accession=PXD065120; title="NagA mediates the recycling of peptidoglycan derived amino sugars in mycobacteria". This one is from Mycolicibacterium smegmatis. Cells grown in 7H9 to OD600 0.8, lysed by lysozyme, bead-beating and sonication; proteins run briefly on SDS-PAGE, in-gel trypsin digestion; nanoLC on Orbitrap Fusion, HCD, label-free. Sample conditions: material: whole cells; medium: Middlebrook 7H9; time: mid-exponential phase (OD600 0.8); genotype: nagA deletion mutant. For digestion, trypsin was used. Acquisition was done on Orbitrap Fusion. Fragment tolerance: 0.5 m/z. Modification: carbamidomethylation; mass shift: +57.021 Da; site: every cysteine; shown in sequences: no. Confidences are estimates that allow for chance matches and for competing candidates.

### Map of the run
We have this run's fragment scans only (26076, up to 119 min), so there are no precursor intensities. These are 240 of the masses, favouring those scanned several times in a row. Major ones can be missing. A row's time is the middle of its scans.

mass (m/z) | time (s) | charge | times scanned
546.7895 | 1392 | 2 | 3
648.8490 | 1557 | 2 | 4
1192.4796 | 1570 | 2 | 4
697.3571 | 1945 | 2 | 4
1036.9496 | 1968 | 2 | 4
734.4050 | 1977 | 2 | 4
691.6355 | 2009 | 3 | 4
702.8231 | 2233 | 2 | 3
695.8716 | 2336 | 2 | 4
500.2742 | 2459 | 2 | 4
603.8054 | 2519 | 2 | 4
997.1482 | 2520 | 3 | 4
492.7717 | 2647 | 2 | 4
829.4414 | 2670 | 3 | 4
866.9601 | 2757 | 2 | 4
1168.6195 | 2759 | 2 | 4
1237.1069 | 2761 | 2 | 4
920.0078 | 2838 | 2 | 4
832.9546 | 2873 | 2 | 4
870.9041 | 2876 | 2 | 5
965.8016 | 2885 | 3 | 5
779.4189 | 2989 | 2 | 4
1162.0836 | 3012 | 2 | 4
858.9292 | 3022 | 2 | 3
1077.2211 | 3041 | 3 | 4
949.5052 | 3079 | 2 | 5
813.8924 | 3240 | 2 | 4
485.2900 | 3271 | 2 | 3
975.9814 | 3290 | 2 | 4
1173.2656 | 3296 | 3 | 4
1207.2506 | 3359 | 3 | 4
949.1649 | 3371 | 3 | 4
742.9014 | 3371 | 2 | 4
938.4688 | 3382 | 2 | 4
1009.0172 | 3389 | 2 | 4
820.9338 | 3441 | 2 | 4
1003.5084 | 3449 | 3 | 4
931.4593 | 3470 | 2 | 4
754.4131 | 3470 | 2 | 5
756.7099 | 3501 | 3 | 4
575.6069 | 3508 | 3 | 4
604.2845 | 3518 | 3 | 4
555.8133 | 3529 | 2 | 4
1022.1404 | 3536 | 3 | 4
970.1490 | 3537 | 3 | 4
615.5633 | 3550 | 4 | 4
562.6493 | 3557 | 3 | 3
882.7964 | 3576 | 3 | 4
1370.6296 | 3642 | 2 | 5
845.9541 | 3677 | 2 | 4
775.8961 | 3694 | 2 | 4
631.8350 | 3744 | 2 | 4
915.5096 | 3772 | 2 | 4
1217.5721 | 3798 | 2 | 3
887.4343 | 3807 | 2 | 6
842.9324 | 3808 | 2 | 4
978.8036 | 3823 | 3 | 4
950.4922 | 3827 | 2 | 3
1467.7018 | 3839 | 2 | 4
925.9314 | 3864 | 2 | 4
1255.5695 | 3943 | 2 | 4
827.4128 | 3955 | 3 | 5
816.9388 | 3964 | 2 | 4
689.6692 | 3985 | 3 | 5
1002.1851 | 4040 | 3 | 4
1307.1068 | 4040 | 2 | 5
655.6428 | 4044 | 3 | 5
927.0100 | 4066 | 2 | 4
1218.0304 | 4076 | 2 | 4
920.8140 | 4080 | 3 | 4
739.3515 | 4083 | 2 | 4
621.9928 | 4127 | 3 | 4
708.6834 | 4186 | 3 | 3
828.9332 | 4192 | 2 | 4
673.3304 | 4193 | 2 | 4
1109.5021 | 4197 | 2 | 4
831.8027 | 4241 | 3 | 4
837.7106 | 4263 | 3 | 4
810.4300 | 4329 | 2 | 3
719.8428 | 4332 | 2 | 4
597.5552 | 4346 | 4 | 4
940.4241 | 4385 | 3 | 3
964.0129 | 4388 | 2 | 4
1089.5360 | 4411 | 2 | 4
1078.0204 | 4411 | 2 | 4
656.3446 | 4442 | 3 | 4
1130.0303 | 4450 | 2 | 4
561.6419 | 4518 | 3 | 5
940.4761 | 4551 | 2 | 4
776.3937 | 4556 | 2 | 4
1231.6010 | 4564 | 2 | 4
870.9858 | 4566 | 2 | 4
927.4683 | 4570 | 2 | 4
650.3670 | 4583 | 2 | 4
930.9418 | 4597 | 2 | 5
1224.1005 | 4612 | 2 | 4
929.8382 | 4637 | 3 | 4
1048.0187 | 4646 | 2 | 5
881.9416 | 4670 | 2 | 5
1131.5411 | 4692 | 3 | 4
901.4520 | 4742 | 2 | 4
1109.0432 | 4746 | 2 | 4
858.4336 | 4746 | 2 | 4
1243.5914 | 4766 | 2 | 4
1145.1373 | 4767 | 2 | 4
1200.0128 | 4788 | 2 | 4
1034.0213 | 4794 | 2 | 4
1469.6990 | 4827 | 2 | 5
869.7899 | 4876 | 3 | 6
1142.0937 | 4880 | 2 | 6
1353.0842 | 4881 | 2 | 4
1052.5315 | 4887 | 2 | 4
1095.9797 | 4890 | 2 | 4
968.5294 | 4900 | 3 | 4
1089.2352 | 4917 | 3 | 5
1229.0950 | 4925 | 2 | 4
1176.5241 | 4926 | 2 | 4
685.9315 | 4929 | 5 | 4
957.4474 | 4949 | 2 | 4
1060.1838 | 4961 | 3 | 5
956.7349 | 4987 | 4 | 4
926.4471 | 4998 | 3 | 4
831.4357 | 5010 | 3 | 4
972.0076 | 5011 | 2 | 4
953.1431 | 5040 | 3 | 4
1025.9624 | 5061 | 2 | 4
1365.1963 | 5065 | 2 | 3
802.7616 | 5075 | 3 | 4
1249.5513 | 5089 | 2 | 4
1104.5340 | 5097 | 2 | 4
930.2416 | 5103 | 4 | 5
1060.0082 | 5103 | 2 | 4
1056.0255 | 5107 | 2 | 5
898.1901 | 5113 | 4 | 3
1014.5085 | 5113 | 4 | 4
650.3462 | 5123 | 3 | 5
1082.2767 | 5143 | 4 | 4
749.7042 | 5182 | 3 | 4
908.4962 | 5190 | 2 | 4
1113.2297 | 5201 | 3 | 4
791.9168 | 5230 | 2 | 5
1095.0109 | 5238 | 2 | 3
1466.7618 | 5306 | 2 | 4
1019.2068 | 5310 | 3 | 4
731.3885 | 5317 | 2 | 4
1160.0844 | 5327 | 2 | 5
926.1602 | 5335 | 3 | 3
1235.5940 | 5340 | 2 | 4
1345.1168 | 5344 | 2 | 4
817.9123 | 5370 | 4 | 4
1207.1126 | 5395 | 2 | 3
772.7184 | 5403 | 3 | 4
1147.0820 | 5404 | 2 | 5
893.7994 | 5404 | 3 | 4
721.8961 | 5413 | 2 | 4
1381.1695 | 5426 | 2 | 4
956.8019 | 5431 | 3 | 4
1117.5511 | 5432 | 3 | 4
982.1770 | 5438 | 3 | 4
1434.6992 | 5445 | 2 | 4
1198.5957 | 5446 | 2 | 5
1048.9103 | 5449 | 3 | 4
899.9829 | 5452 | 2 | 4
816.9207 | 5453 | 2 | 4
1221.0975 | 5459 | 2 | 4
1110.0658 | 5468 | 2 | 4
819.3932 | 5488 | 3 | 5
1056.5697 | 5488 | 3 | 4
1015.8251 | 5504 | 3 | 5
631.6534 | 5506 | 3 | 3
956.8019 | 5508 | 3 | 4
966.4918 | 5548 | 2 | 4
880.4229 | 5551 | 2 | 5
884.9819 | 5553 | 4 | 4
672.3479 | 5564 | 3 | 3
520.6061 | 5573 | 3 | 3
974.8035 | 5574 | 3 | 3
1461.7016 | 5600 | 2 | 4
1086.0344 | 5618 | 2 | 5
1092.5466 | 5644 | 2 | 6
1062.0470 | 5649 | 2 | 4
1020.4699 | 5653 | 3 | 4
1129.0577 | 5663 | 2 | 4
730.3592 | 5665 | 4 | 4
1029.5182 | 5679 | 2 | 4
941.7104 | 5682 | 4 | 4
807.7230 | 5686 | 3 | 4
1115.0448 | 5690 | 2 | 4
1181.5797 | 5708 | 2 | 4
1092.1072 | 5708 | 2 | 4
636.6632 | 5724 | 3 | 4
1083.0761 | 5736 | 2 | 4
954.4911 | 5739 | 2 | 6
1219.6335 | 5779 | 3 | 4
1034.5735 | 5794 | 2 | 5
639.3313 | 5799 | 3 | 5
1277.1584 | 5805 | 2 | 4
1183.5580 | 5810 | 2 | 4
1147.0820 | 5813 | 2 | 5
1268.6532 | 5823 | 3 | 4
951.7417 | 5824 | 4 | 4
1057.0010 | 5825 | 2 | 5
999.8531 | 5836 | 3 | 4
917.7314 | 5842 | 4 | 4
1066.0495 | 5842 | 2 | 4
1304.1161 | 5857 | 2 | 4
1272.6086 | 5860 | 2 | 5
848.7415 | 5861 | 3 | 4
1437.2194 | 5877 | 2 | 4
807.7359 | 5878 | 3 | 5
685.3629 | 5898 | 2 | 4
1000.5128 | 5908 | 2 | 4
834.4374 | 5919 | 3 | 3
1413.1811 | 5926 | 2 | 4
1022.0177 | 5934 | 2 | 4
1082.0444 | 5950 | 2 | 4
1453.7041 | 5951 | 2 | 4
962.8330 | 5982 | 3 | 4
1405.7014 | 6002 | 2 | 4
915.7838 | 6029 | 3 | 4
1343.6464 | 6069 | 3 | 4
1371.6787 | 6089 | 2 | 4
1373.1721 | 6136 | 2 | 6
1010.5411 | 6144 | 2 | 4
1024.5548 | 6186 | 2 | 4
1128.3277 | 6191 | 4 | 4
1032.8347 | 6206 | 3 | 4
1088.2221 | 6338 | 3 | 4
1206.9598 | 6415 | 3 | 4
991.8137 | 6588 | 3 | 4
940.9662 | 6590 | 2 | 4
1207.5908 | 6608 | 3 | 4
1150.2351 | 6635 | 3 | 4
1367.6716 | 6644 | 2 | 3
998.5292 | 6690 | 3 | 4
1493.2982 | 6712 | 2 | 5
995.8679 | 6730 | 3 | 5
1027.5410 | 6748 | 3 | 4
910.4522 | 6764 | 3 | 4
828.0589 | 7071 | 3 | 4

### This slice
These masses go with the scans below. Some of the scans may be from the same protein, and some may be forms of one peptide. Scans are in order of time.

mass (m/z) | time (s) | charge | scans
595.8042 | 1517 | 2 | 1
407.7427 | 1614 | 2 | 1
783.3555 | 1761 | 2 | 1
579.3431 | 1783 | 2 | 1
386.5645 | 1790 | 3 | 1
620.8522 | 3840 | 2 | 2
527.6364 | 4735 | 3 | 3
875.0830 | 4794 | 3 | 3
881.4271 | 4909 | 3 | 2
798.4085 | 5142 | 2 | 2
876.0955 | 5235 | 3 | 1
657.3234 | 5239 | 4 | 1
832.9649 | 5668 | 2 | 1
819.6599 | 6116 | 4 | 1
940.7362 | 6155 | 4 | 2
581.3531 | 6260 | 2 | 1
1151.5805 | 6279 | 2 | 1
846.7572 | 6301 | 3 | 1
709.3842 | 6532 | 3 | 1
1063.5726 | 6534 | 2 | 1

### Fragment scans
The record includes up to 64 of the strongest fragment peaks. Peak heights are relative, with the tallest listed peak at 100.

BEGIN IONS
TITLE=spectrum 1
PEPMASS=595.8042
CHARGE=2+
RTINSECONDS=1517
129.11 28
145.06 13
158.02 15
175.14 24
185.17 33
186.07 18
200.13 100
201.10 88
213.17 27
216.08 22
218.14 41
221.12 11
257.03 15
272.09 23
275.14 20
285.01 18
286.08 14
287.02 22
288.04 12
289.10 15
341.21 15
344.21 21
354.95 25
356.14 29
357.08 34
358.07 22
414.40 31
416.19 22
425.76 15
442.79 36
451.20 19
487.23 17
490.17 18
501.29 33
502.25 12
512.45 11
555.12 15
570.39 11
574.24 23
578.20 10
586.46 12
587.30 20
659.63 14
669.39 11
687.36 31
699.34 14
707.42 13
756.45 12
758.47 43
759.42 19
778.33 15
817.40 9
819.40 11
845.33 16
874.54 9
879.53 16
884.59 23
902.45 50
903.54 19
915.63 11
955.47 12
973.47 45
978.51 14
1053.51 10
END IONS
First choice: KSAEASLASGAQA
P(correct): 99%
Competing matches: n/a
Annotation: {"y2-H2O": 200.13, "b10": 902.45, "b11": 973.47, "b8": 758.47, "y2": 218.14, "b7": 687.36, "y3-NH3": 272.09, "b6": 574.24, "b3": 287.02, "b4": 416.19, "b2": 216.08, "b8 isotope": 759.42, "b10 isotope": 903.54, "b5": 487.23, "b9": 845.33, "y3": 289.10, "b11-H2O": 955.47, "b7-H2O": 669.39, "a9": 817.40}

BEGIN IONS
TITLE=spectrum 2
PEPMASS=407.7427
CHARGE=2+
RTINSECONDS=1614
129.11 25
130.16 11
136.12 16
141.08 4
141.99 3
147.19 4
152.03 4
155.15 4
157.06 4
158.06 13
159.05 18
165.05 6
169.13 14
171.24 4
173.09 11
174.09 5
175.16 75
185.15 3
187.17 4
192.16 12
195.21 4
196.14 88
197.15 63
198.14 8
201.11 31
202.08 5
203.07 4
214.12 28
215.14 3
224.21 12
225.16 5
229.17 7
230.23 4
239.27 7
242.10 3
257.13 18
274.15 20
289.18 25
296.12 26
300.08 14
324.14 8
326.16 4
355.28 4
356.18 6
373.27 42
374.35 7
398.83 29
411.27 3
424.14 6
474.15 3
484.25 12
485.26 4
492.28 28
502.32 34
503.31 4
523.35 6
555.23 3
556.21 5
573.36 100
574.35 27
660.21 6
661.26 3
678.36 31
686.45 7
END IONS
First choice: QIAEVVR
P(correct): 99%
Competing matches: n/a
Annotation: {"y5": 573.36, "y1": 175.16, "y3": 373.27, "y4": 502.32, "precursor-H2O++": 398.83, "a2": 214.12, "y5 isotope": 574.35, "b3-NH3": 296.12, "y2": 274.15, "y2-NH3": 257.13, "y1-NH3": 158.06, "b2-H2O": 224.21, "y6": 686.45, "y3 isotope": 374.35, "b5-H2O": 523.35, "b4-H2O": 424.14, "y3-H2O": 355.28, "y4 isotope": 503.31, "b2": 242.10}

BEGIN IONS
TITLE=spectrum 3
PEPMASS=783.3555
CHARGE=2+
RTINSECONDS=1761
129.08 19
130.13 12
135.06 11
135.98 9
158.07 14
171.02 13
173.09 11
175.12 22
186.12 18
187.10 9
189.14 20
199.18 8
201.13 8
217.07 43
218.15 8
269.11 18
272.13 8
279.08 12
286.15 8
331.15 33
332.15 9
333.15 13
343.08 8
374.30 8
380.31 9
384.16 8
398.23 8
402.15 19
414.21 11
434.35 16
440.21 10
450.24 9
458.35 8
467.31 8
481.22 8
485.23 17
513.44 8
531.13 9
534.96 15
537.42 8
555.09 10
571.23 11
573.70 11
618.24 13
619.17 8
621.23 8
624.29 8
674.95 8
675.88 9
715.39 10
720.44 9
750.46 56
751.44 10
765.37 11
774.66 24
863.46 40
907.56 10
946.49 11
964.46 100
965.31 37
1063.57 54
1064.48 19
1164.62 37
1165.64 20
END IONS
First choice: DTNADSTATAQESVR
P(correct): 90%
Competing matches: n/a
Annotation: {"b2": 217.07, "y11": 1164.62, "b3": 331.15, "y1": 175.12, "y11 isotope": 1165.64, "a2": 189.14, "b4": 402.15, "y1-NH3": 158.07, "y5": 618.24, "b2-H2O": 199.18, "b4-H2O": 384.16}

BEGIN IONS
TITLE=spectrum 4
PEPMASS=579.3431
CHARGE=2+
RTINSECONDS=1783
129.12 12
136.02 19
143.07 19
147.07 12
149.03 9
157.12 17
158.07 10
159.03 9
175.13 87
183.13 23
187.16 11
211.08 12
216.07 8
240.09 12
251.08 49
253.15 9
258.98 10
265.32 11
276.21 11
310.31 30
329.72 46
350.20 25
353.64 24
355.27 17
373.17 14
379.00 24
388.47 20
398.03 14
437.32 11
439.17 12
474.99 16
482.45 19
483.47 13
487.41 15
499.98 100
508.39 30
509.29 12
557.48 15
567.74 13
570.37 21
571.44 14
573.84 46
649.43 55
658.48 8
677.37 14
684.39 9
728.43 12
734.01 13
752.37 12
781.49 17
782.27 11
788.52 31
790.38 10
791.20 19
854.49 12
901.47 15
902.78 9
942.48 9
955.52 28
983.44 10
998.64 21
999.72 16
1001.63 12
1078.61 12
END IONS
First choice: AAPIRPLYTR
P(correct): 99%
Competing matches: n/a
Annotation: {"y1": 175.13, "y5": 649.43, "y6-NH3": 788.52, "y8++": 508.39, "precursor-H2O++": 570.37, "y8-NH3": 998.64, "imm(Y)": 136.02, "b2": 143.07, "y1-H2O": 157.12, "y8-NH3 isotope": 999.72, "y3": 439.17, "b3": 240.09, "y2": 276.21, "b9": 983.44}

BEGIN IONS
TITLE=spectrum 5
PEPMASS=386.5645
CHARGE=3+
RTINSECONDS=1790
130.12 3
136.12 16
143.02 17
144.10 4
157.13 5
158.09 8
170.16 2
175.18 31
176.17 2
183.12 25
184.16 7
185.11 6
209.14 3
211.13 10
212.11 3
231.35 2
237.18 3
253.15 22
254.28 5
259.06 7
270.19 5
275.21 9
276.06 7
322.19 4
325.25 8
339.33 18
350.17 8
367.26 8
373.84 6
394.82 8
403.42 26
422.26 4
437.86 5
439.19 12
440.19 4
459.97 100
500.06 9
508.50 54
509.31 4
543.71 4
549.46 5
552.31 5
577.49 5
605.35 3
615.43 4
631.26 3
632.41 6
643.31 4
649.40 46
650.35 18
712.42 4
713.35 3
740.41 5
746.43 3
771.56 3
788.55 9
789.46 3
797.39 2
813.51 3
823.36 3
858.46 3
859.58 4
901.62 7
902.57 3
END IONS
Same neutral mass as scan 4, in a different charge state and at about the same time. The peaks in common include that scan's b2, y1, y3, y5 and y8++.
First choice: AAPIRPLYTR
P(correct): 99%
Competing matches: n/a
Annotation: {"y7++": 459.97, "y8++": 508.50, "y5": 649.40, "y1": 175.18, "y6++": 403.42, "y5 isotope": 650.35, "y8+++": 339.33, "b2": 143.02, "imm(Y)": 136.12, "y3": 439.19, "y1-NH3": 158.09, "y4": 552.31, "y3 isotope": 440.19}

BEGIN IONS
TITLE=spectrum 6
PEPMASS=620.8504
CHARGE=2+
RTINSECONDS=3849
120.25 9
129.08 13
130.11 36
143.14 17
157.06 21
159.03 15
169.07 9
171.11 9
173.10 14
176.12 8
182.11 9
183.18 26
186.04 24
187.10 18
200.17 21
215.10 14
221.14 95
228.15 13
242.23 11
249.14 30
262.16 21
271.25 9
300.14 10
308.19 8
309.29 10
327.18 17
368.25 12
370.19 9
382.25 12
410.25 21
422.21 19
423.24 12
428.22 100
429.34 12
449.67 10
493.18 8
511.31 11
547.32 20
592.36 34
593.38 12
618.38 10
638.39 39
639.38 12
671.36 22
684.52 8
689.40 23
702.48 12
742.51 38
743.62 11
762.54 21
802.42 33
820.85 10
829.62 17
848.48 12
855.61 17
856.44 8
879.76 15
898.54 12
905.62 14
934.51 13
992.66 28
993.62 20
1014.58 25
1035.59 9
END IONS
First choice: TFSGPLPLPPSK
P(correct): 90%
Competing matches: n/a
Annotation: {"y4": 428.22, "a2": 221.14, "y6": 638.39, "y1-NH3": 130.11, "b2": 249.14, "y10": 992.66, "y4-H2O": 410.25, "y10 isotope": 993.62, "y9": 905.62, "y1-H2O": 129.08, "y4 isotope": 429.34, "y6 isotope": 639.38, "y8": 848.48, "imm(F)": 120.25, "a3": 308.19}

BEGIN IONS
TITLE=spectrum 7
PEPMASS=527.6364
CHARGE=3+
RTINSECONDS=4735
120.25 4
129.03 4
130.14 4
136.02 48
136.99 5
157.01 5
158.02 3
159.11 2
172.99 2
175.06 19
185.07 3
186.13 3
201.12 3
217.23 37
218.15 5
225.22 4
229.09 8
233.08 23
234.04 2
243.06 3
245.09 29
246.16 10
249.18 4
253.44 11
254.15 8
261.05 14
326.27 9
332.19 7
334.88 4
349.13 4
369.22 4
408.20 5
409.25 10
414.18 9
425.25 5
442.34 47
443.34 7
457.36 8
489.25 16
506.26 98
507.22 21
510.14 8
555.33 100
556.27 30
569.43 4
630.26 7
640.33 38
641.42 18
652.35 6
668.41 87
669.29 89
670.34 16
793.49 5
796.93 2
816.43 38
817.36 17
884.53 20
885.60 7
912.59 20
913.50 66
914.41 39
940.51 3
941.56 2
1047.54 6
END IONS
First choice: RITAILPFYPYAR
P(correct): 99%
Competing matches: n/a
Annotation: {"b5": 555.33, "y4": 506.26, "y5": 669.29, "b6 or b11++": 668.41, "y7": 913.50, "imm(Y)": 136.02, "b4": 442.34, "y7 isotope": 914.41, "y6": 816.43, "b5 isotope": 556.27, "y4 isotope": 507.22, "b8": 912.59, "a8": 884.53, "y1": 175.06, "y6 isotope": 817.36, "y5 isotope": 670.34, "y4-NH3": 489.25, "y3": 409.25, "y2": 246.16, "y7++": 457.36, "y2-NH3": 229.09, "b4 isotope": 443.34, "y5-NH3": 652.35, "b4-NH3": 425.25, "a1": 129.03, "b6++": 334.88, "b3++": 186.13}

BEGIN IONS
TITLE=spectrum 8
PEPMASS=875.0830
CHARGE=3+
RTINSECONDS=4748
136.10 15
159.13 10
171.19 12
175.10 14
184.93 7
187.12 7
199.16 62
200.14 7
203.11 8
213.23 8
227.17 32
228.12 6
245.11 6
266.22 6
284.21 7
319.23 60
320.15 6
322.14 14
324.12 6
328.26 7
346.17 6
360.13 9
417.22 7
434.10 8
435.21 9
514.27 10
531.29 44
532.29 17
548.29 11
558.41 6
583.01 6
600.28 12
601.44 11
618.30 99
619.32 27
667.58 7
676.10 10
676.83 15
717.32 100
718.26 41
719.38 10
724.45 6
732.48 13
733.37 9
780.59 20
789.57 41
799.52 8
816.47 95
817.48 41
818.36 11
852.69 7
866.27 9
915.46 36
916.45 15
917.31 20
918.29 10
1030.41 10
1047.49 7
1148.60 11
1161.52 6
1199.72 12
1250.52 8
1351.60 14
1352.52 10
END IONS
First choice: LLTGYIGEHYADEDMVVVSPDSGR
P(correct): 99%
Competing matches: n/a
Annotation: {"y7": 717.32, "y6": 618.30, "y8": 816.47, "a2": 199.16, "y3": 319.23, "y5": 531.29, "b14++": 789.57, "y7 isotope": 718.26, "y8 isotope": 817.48, "y9": 915.46, "b2": 227.17, "y6 isotope": 619.32, "b14-H2O++": 780.59, "y5 isotope": 532.29, "imm(Y)": 136.10, "y9 isotope": 916.45, "y1": 175.10, "y6-H2O": 600.28, "b5": 548.29, "y21++": 1148.60, "y5-NH3": 514.27, "y4": 434.10, "b3": 328.26, "y4-NH3": 417.22, "b19++": 1047.49, "b12++": 667.58, "y5++": 266.22, "y11": 1161.52}

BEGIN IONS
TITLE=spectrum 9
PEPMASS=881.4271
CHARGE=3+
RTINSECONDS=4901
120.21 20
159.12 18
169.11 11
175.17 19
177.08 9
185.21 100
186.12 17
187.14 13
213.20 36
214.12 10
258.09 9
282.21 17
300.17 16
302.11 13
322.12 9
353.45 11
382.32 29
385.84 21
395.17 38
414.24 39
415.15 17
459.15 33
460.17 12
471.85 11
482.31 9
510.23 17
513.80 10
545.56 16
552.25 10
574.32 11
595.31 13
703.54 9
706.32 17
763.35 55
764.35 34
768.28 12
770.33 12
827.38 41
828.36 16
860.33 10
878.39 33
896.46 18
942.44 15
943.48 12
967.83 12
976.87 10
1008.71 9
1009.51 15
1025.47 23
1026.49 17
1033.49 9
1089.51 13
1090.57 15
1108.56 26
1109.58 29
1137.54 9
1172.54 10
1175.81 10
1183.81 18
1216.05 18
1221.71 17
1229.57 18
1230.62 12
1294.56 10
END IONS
First choice: IVSVDLHTDQIQGFFDGPVDHM[+15.9949]R
P(correct): 99%
Competing matches: n/a
Annotation: {"a2": 185.21, "y7": 827.38, "y7++": 414.24, "b2": 213.20, "y3": 459.15, "b10": 1108.56, "y6++": 385.84, "imm(F)": 120.21, "y1": 175.17, "y21++": 1216.05, "b3-H2O": 282.21, "b11": 1221.71, "y7 isotope": 828.36, "b3": 300.17, "y8": 942.44, "b10-H2O": 1090.57, "y9": 1089.51, "y6": 770.33, "y3 isotope": 460.17, "y8++": 471.85, "y4": 574.32, "y20++": 1172.54, "y17++": 1008.71, "y2": 322.12}

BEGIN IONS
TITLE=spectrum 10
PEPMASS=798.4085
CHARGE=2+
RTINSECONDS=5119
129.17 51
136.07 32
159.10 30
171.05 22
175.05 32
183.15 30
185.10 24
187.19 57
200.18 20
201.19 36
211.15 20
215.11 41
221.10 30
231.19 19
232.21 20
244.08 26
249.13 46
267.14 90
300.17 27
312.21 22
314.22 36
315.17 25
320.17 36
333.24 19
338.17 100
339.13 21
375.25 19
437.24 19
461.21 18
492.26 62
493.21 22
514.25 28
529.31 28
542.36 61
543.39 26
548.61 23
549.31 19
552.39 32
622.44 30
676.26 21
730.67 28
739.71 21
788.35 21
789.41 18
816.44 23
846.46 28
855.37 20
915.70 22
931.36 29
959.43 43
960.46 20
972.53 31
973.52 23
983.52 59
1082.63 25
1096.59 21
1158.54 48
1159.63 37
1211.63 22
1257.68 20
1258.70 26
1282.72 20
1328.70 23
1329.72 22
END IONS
First choice: DVVAEVQTYVPGYR
P(correct): 99%
Competing matches: n/a
Annotation: {"y2": 338.17, "y4": 492.26, "y8": 983.52, "a2": 187.19, "b2": 215.11, "b3": 314.22, "y2-H2O": 320.17, "imm(Y)": 136.07, "y1": 175.05, "b5": 514.25, "b12": 1258.70, "y9": 1082.63, "y10": 1211.63, "y4 isotope": 493.21, "y7": 855.37, "y11": 1282.72}

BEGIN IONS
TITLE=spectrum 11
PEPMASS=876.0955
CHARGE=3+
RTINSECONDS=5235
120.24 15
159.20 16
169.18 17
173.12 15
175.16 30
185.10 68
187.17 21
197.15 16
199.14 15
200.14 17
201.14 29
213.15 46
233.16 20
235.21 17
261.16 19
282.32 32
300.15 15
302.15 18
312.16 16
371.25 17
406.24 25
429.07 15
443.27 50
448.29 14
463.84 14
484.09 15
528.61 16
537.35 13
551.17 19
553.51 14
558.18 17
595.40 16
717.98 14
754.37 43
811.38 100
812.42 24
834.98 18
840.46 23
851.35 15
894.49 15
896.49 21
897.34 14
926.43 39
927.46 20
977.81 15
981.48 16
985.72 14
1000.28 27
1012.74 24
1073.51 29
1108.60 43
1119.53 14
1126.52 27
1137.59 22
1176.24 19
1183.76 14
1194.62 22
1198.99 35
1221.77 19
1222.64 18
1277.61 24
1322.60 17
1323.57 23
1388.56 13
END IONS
Compared with scan 9, the neutral mass is about 15.99 Da lighter. Shared peaks include that scan's b2, b3, b10, b11 and y1. Moved by the same mass, divided by the ion's charge: that scan's y3 to 443.27, y4 to 558.18, y6 to 754.37, y7 to 811.38, y7++ to 406.24.
First choice: IVSVDLHTDQIQGFFDGPVDHMR
P(correct): 99%
Competing matches: n/a
Annotation: {"y7": 811.38, "a2": 185.10, "y3": 443.27, "b2": 213.15, "y6": 754.37, "b10": 1108.60, "y8": 926.43, "y1": 175.16, "y9": 1073.51, "y7++": 406.24, "y7 isotope": 812.42, "y11": 1277.61, "y8 isotope": 927.46, "b11": 1221.77, "b11 isotope": 1222.64, "y4": 558.18, "a4": 371.25, "imm(F)": 120.24, "b3": 300.15, "b18++": 985.72, "y9++": 537.35}

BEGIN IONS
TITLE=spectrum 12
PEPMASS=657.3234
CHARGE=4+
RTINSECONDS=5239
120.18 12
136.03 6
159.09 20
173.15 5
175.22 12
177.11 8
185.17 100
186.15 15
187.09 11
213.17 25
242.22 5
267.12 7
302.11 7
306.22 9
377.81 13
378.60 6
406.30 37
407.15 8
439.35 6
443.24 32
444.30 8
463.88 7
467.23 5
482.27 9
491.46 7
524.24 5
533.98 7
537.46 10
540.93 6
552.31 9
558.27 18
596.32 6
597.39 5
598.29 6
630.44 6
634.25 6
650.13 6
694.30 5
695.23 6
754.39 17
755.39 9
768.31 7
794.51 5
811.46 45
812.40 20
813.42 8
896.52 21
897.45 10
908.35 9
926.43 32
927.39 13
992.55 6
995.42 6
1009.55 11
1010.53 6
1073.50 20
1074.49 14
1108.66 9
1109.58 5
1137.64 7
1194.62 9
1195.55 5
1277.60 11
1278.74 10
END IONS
Same neutral mass as scan 11, at another charge and at about the same time. The peaks in common include that scan's y4, y6, y7, y7++, y8, y9, y9++ and y11.
First choice: IVSVDLHTDQIQGFFDGPVDHMR
P(correct): 99%
Competing matches: n/a
Annotation: {"a2": 185.17, "y7": 811.46, "y7++": 406.30, "y3": 443.24, "y8": 926.43, "b2": 213.17, "y9": 1073.50, "y7 isotope": 812.40, "y4": 558.27, "y6": 754.39, "y9 isotope": 1074.49, "y6++": 377.81, "y8 isotope": 927.39, "imm(F)": 120.18, "y1": 175.22, "y11": 1277.60, "y11 isotope": 1278.74, "y9++": 537.46, "b10": 1108.66, "b16++ or y8-H2O": 908.35, "y2": 306.22, "y6 isotope": 755.39, "y3 isotope": 444.30, "y11-H2O++": 630.44, "b10 isotope": 1109.58, "y12-H2O++": 694.30}

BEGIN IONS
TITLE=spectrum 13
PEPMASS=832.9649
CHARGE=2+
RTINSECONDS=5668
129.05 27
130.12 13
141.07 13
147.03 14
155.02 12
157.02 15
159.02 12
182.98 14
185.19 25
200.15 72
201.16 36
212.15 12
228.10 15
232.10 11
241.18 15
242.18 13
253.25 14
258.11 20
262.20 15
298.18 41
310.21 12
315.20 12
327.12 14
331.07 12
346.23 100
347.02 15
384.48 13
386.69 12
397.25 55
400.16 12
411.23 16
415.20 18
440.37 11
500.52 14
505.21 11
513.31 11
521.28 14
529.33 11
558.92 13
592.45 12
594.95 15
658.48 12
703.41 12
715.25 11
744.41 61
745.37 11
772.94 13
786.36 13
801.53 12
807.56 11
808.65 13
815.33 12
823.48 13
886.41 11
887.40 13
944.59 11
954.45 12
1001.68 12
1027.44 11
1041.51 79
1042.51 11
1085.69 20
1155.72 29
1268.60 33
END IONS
First choice: AIIVLNPAEPPMIMR
P(correct): 99%
Competing matches: n/a
Annotation: {"y9": 1041.51, "y6": 744.41, "b4": 397.25, "b3": 298.18, "y11": 1268.60, "b2": 185.19, "y1-H2O or a2": 157.02, "y9++": 521.28, "b7-H2O": 703.41, "y8": 944.59, "y9 isotope": 1042.51, "y6 isotope": 745.37}

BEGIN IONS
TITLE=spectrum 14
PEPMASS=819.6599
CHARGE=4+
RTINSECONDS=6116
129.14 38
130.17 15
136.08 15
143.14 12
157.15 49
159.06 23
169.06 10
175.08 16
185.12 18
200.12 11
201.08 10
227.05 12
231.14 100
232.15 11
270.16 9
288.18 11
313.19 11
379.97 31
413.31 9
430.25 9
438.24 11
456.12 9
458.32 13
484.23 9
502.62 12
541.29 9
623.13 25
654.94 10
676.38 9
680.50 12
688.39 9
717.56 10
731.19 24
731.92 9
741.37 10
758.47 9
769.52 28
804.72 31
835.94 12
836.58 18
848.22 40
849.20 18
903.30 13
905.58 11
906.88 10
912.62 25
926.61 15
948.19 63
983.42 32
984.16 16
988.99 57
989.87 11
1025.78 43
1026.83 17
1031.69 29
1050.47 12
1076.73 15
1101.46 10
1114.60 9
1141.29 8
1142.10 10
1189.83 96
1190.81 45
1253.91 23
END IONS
First choice: AIQGETGIKPEWAAESFTDLEEDVRQSLR
P(correct): 99%
Competing matches: n/a
Annotation: {"y20++": 1189.83, "y16++": 948.19, "a2 or y1-H2O": 157.15, "y14++": 848.22, "y17++": 983.42, "y6++": 379.97, "y13++": 804.72, "y15++": 912.62, "imm(W)": 159.06, "y21++": 1253.91, "b2": 185.12, "y1": 175.08, "y18++": 1076.73, "y24+++": 926.61, "y11++": 680.50, "y2": 288.18, "b3": 313.19, "y6-NH3": 741.37, "y9-NH3": 1114.60, "y6": 758.47, "y2-H2O": 270.16, "y19++": 1141.29}

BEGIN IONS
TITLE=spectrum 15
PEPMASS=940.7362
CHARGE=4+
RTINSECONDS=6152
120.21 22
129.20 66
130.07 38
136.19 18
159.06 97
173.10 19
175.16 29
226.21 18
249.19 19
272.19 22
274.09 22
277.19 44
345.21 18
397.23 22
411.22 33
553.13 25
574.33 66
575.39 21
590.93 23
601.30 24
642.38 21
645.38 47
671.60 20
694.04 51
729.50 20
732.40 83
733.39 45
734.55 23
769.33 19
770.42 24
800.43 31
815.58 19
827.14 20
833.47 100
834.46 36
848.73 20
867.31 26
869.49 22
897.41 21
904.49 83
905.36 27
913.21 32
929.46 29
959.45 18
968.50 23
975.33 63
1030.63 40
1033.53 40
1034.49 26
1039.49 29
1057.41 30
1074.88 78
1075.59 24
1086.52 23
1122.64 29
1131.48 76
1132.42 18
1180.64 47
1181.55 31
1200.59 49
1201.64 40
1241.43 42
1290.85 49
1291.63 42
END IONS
First choice: KLGLETSAEGVDWLLAQSEKPDLVFEATSAYVHR
P(correct): 99%
Competing matches: n/a
Annotation: {"y7": 833.47, "imm(W)": 159.06, "y8": 904.49, "y6": 732.40, "y19++": 1074.88, "y20++": 1131.48, "y4": 574.33, "y17++": 975.33, "b13++": 694.04, "b12": 1200.59, "b24++": 1290.85, "y5": 645.38, "y10": 1180.64, "y6 isotope": 733.39, "b23++": 1241.43, "y9": 1033.53, "b12 isotope": 1201.64, "y7 isotope": 834.46, "y3": 411.22, "y10 isotope": 1181.55, "b8": 800.43, "b9": 929.46, "y1": 175.16, "y18++ or b29+++": 1039.49, "y8 isotope": 905.36, "y9 isotope": 1034.49, "b12++": 601.30, "b10-H2O": 968.50, "y10++": 590.93, "imm(F)": 120.21, "b17-H2O++": 897.41, "y4 isotope": 575.39, "b6": 642.38, "b7": 729.50, "imm(Y)": 136.19}

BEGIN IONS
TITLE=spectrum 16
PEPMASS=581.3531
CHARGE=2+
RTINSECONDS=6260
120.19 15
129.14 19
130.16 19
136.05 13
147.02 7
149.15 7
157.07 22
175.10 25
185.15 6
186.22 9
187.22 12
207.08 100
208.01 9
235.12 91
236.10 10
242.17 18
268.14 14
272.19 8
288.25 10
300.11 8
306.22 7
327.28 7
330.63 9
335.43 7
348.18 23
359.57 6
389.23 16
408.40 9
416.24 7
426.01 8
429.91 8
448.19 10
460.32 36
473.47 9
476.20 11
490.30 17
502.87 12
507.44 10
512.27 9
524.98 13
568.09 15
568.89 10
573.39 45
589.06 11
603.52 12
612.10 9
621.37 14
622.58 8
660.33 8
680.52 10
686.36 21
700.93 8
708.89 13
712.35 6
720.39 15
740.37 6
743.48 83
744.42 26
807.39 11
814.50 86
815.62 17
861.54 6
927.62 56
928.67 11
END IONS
First choice: SFIAGILATLR
P(correct): 99%
Competing matches: n/a
Annotation: {"a2": 207.08, "b2": 235.12, "y8": 814.50, "y7": 743.48, "y9": 927.62, "y5": 573.39, "y4": 460.32, "y7 isotope": 744.42, "y1": 175.10, "b3": 348.18, "y1-H2O": 157.07, "y6": 686.36, "y8 isotope": 815.62, "y3": 389.23, "imm(F)": 120.19, "b5": 476.20, "y9 isotope": 928.67, "y2": 288.25}

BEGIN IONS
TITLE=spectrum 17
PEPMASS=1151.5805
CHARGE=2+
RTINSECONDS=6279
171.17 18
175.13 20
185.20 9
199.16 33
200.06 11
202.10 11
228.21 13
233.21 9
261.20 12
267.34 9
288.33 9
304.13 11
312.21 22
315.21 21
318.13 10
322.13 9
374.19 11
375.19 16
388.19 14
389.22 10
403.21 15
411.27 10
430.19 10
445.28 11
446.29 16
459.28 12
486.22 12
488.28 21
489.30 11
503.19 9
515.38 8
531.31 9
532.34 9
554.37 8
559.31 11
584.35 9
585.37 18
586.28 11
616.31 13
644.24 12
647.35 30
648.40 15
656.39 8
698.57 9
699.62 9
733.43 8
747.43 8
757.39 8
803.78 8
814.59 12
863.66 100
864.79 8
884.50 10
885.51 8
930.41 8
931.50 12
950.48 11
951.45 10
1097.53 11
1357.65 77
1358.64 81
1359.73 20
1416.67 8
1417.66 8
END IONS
First choice: VVIFGAGMGLPYFSTDTTAAQR
P(correct): 99%
Competing matches: n/a
Annotation: {"y8": 863.66, "y12 isotope": 1358.64, "y12": 1357.65, "b2": 199.16, "y6": 647.35, "b3": 312.21, "a5": 488.28, "y1": 175.13, "a2": 171.17, "y6 isotope": 648.40, "a7": 616.31, "b7": 644.24, "b4": 459.28, "a6": 559.31, "y3": 374.19, "y9": 950.48, "y4": 445.28, "y10": 1097.53, "b8-H2O": 757.39, "a8": 747.43, "y8 isotope": 864.79}

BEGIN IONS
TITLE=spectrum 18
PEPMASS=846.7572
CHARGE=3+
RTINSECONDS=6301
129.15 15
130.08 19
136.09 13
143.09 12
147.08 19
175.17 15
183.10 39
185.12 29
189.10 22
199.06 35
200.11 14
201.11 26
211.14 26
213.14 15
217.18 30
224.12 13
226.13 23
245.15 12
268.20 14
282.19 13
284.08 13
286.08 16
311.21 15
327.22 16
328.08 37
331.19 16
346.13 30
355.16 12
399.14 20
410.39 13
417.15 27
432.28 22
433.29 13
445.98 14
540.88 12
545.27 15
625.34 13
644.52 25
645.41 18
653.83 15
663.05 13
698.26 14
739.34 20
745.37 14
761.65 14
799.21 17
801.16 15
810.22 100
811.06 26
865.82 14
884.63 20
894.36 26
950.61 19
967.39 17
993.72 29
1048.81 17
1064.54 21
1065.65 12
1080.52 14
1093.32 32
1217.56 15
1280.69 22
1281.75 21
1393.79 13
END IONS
First choice: DTEAASTDEPGALTDGIHLVVDALK
P(correct): 99%
Competing matches: n/a
Annotation: {"y16++": 810.22, "b3-H2O": 328.08, "b2-H2O": 199.06, "b2": 217.18, "b3": 346.13, "b4": 417.15, "y8": 894.36, "y6": 644.52, "y12": 1280.69, "a2": 189.10, "y12 isotope": 1281.75, "y10": 1064.54, "b4-H2O": 399.14, "y1": 147.08, "y1-NH3": 130.08, "y3": 331.19, "y1-H2O": 129.15, "y5": 545.27, "y15++": 761.65, "y13": 1393.79, "y10 isotope": 1065.65}

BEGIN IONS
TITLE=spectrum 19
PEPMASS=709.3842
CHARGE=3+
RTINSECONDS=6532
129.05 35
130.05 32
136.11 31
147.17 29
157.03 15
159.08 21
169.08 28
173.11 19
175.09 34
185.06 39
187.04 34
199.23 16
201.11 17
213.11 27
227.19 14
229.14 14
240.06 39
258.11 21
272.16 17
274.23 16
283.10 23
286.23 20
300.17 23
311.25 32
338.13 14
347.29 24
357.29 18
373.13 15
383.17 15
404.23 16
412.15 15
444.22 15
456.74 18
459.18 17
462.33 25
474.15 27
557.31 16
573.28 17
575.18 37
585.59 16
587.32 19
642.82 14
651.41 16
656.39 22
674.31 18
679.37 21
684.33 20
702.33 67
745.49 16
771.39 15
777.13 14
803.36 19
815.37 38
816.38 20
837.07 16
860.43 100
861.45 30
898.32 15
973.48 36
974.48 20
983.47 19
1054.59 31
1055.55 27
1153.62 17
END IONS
First choice: PGGVYLDIPAAVLGEVIDAEK
P(correct): 99%
Competing matches: n/a
Annotation: {"y8": 860.43, "b7": 702.33, "b8": 815.37, "y5": 575.18, "y9": 973.48, "y1-H2O": 129.05, "b4": 311.25, "imm(Y)": 136.11, "b11": 1054.59, "y8 isotope": 861.45, "y1": 147.17, "b5": 474.15, "y4": 462.33, "y3": 347.29, "y13++ or y6-H2O": 656.39, "y2-H2O": 258.11, "y9 isotope": 974.48, "b8 isotope": 816.38, "b7-H2O": 684.33, "b10": 983.47, "b6": 587.32, "y7": 803.36, "y6": 674.31, "b12": 1153.62, "y5-H2O": 557.31, "y4-H2O": 444.22}

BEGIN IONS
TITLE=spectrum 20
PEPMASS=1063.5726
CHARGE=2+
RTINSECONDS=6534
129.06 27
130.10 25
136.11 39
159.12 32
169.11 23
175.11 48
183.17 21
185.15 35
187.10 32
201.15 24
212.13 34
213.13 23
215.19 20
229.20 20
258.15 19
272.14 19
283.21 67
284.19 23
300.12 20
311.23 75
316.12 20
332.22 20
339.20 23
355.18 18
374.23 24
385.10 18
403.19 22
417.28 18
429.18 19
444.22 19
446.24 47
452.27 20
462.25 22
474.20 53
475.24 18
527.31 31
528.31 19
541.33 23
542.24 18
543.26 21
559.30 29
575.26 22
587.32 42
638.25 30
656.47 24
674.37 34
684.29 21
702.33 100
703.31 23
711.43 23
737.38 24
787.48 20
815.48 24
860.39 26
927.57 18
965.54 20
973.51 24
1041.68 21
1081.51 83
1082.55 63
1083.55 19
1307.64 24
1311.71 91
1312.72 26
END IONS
Same neutral mass as scan 19, in a different charge state and at about the same time. Recurring here: scan 19's b6, b7, b8, y4, y5, y6, y8 and y9.
First choice: PGGVYLDIPAAVLGEVIDAEK
P(correct): 99%
Competing matches: n/a
Annotation: {"b7": 702.33, "y13": 1311.71, "b4": 311.23, "a4": 283.21, "b5": 474.20, "a5": 446.24, "b6": 587.32, "imm(Y)": 136.11, "b3": 212.13, "y6": 674.37, "a6": 559.30, "y1-H2O": 129.06, "y13 isotope": 1312.72, "y8": 860.39, "b8": 815.48, "y13++": 656.47, "y9": 973.51, "b7 isotope": 703.31, "y5": 575.26, "y4": 462.25, "b7-H2O": 684.29, "a8": 787.48, "b10-H2O": 965.54, "y4-H2O": 444.22, "y2-H2O": 258.15, "b5 isotope": 475.24}

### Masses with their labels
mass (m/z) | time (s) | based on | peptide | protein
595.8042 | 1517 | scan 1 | KSAEASLASGAQA | mhpF
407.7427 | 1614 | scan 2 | QIAEVVR | pyrH
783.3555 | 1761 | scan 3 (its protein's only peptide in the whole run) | DTNADSTATAQESVR | PhoH-like protein (A0R0T1) (rests on one peptide)
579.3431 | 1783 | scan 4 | AAPIRPLYTR | pyrH
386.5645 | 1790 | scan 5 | AAPIRPLYTR | pyrH
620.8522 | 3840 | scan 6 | TFSGPLPLPPSK | Beta-carbonic anhydrase 1 (I7G6I0)
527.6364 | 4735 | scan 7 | RITAILPFYPYAR | prs
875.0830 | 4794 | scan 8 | LLTGYIGEHYADEDMVVVSPDSGR | prs
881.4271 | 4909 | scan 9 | IVSVDLHTDQIQGFFDGPVDHM[+15.9949]R | prs
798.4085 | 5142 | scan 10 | DVVAEVQTYVPGYR | mhpF
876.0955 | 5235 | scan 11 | IVSVDLHTDQIQGFFDGPVDHMR | prs
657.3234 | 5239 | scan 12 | IVSVDLHTDQIQGFFDGPVDHMR | prs
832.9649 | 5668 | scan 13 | AIIVLNPAEPPMIMR | mhpF
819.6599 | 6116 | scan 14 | AIQGETGIKPEWAAESFTDLEEDVRQSLR | Beta-carbonic anhydrase 1 (I7G6I0)
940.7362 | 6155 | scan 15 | KLGLETSAEGVDWLLAQSEKPDLVFEATSAYVHR | mhpF
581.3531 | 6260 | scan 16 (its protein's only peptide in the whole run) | SFIAGILATLR | Gamma-glutamylisopropylamide synthetase (A0QVJ4) (rests on one peptide)
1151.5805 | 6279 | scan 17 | VVIFGAGMGLPYFSTDTTAAQR | pyrH
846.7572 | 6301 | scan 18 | DTEAASTDEPGALTDGIHLVVDALK | Oxalyl-CoA decarboxylase (A0QNT5)
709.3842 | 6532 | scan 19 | PGGVYLDIPAAVLGEVIDAEK | Oxalyl-CoA decarboxylase (A0QNT5)
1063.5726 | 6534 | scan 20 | PGGVYLDIPAAVLGEVIDAEK | Oxalyl-CoA decarboxylase (A0QNT5)

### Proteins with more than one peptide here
- Scans 1, 10, 13 and 15: 4 peptides of Acetaldehyde dehydrogenase 2 (mhpF, A0R4S7). These scans cover residues 49-82, 189-203, 225-238 and 295-307 of its 307 residues.
- Scans 2, 4, 5 and 17: 3 peptides of Uridylate kinase (pyrH, A0QVD9). These scans cover residues 10-19, 47-53 and 138-159 of its 248 residues.
- Scans 6 and 14: 2 peptides of Beta-carbonic anhydrase 1 (MSMEI_4858, I7G6I0). These scans cover residues 17-28 and 104-132 of its 163 residues.
- Scans 7, 8, 9, 11 and 12: 3 peptides of Ribose-phosphate pyrophosphokinase (prs, I7FK71). These scans cover residues 92-104, 132-154 and 158-181 of its 326 residues.
- Scans 18, 19 and 20: 2 peptides of Oxalyl-CoA decarboxylase (MSMEG_0157, A0QNT5). These scans cover residues 8-32 and 172-192 of its 577 residues.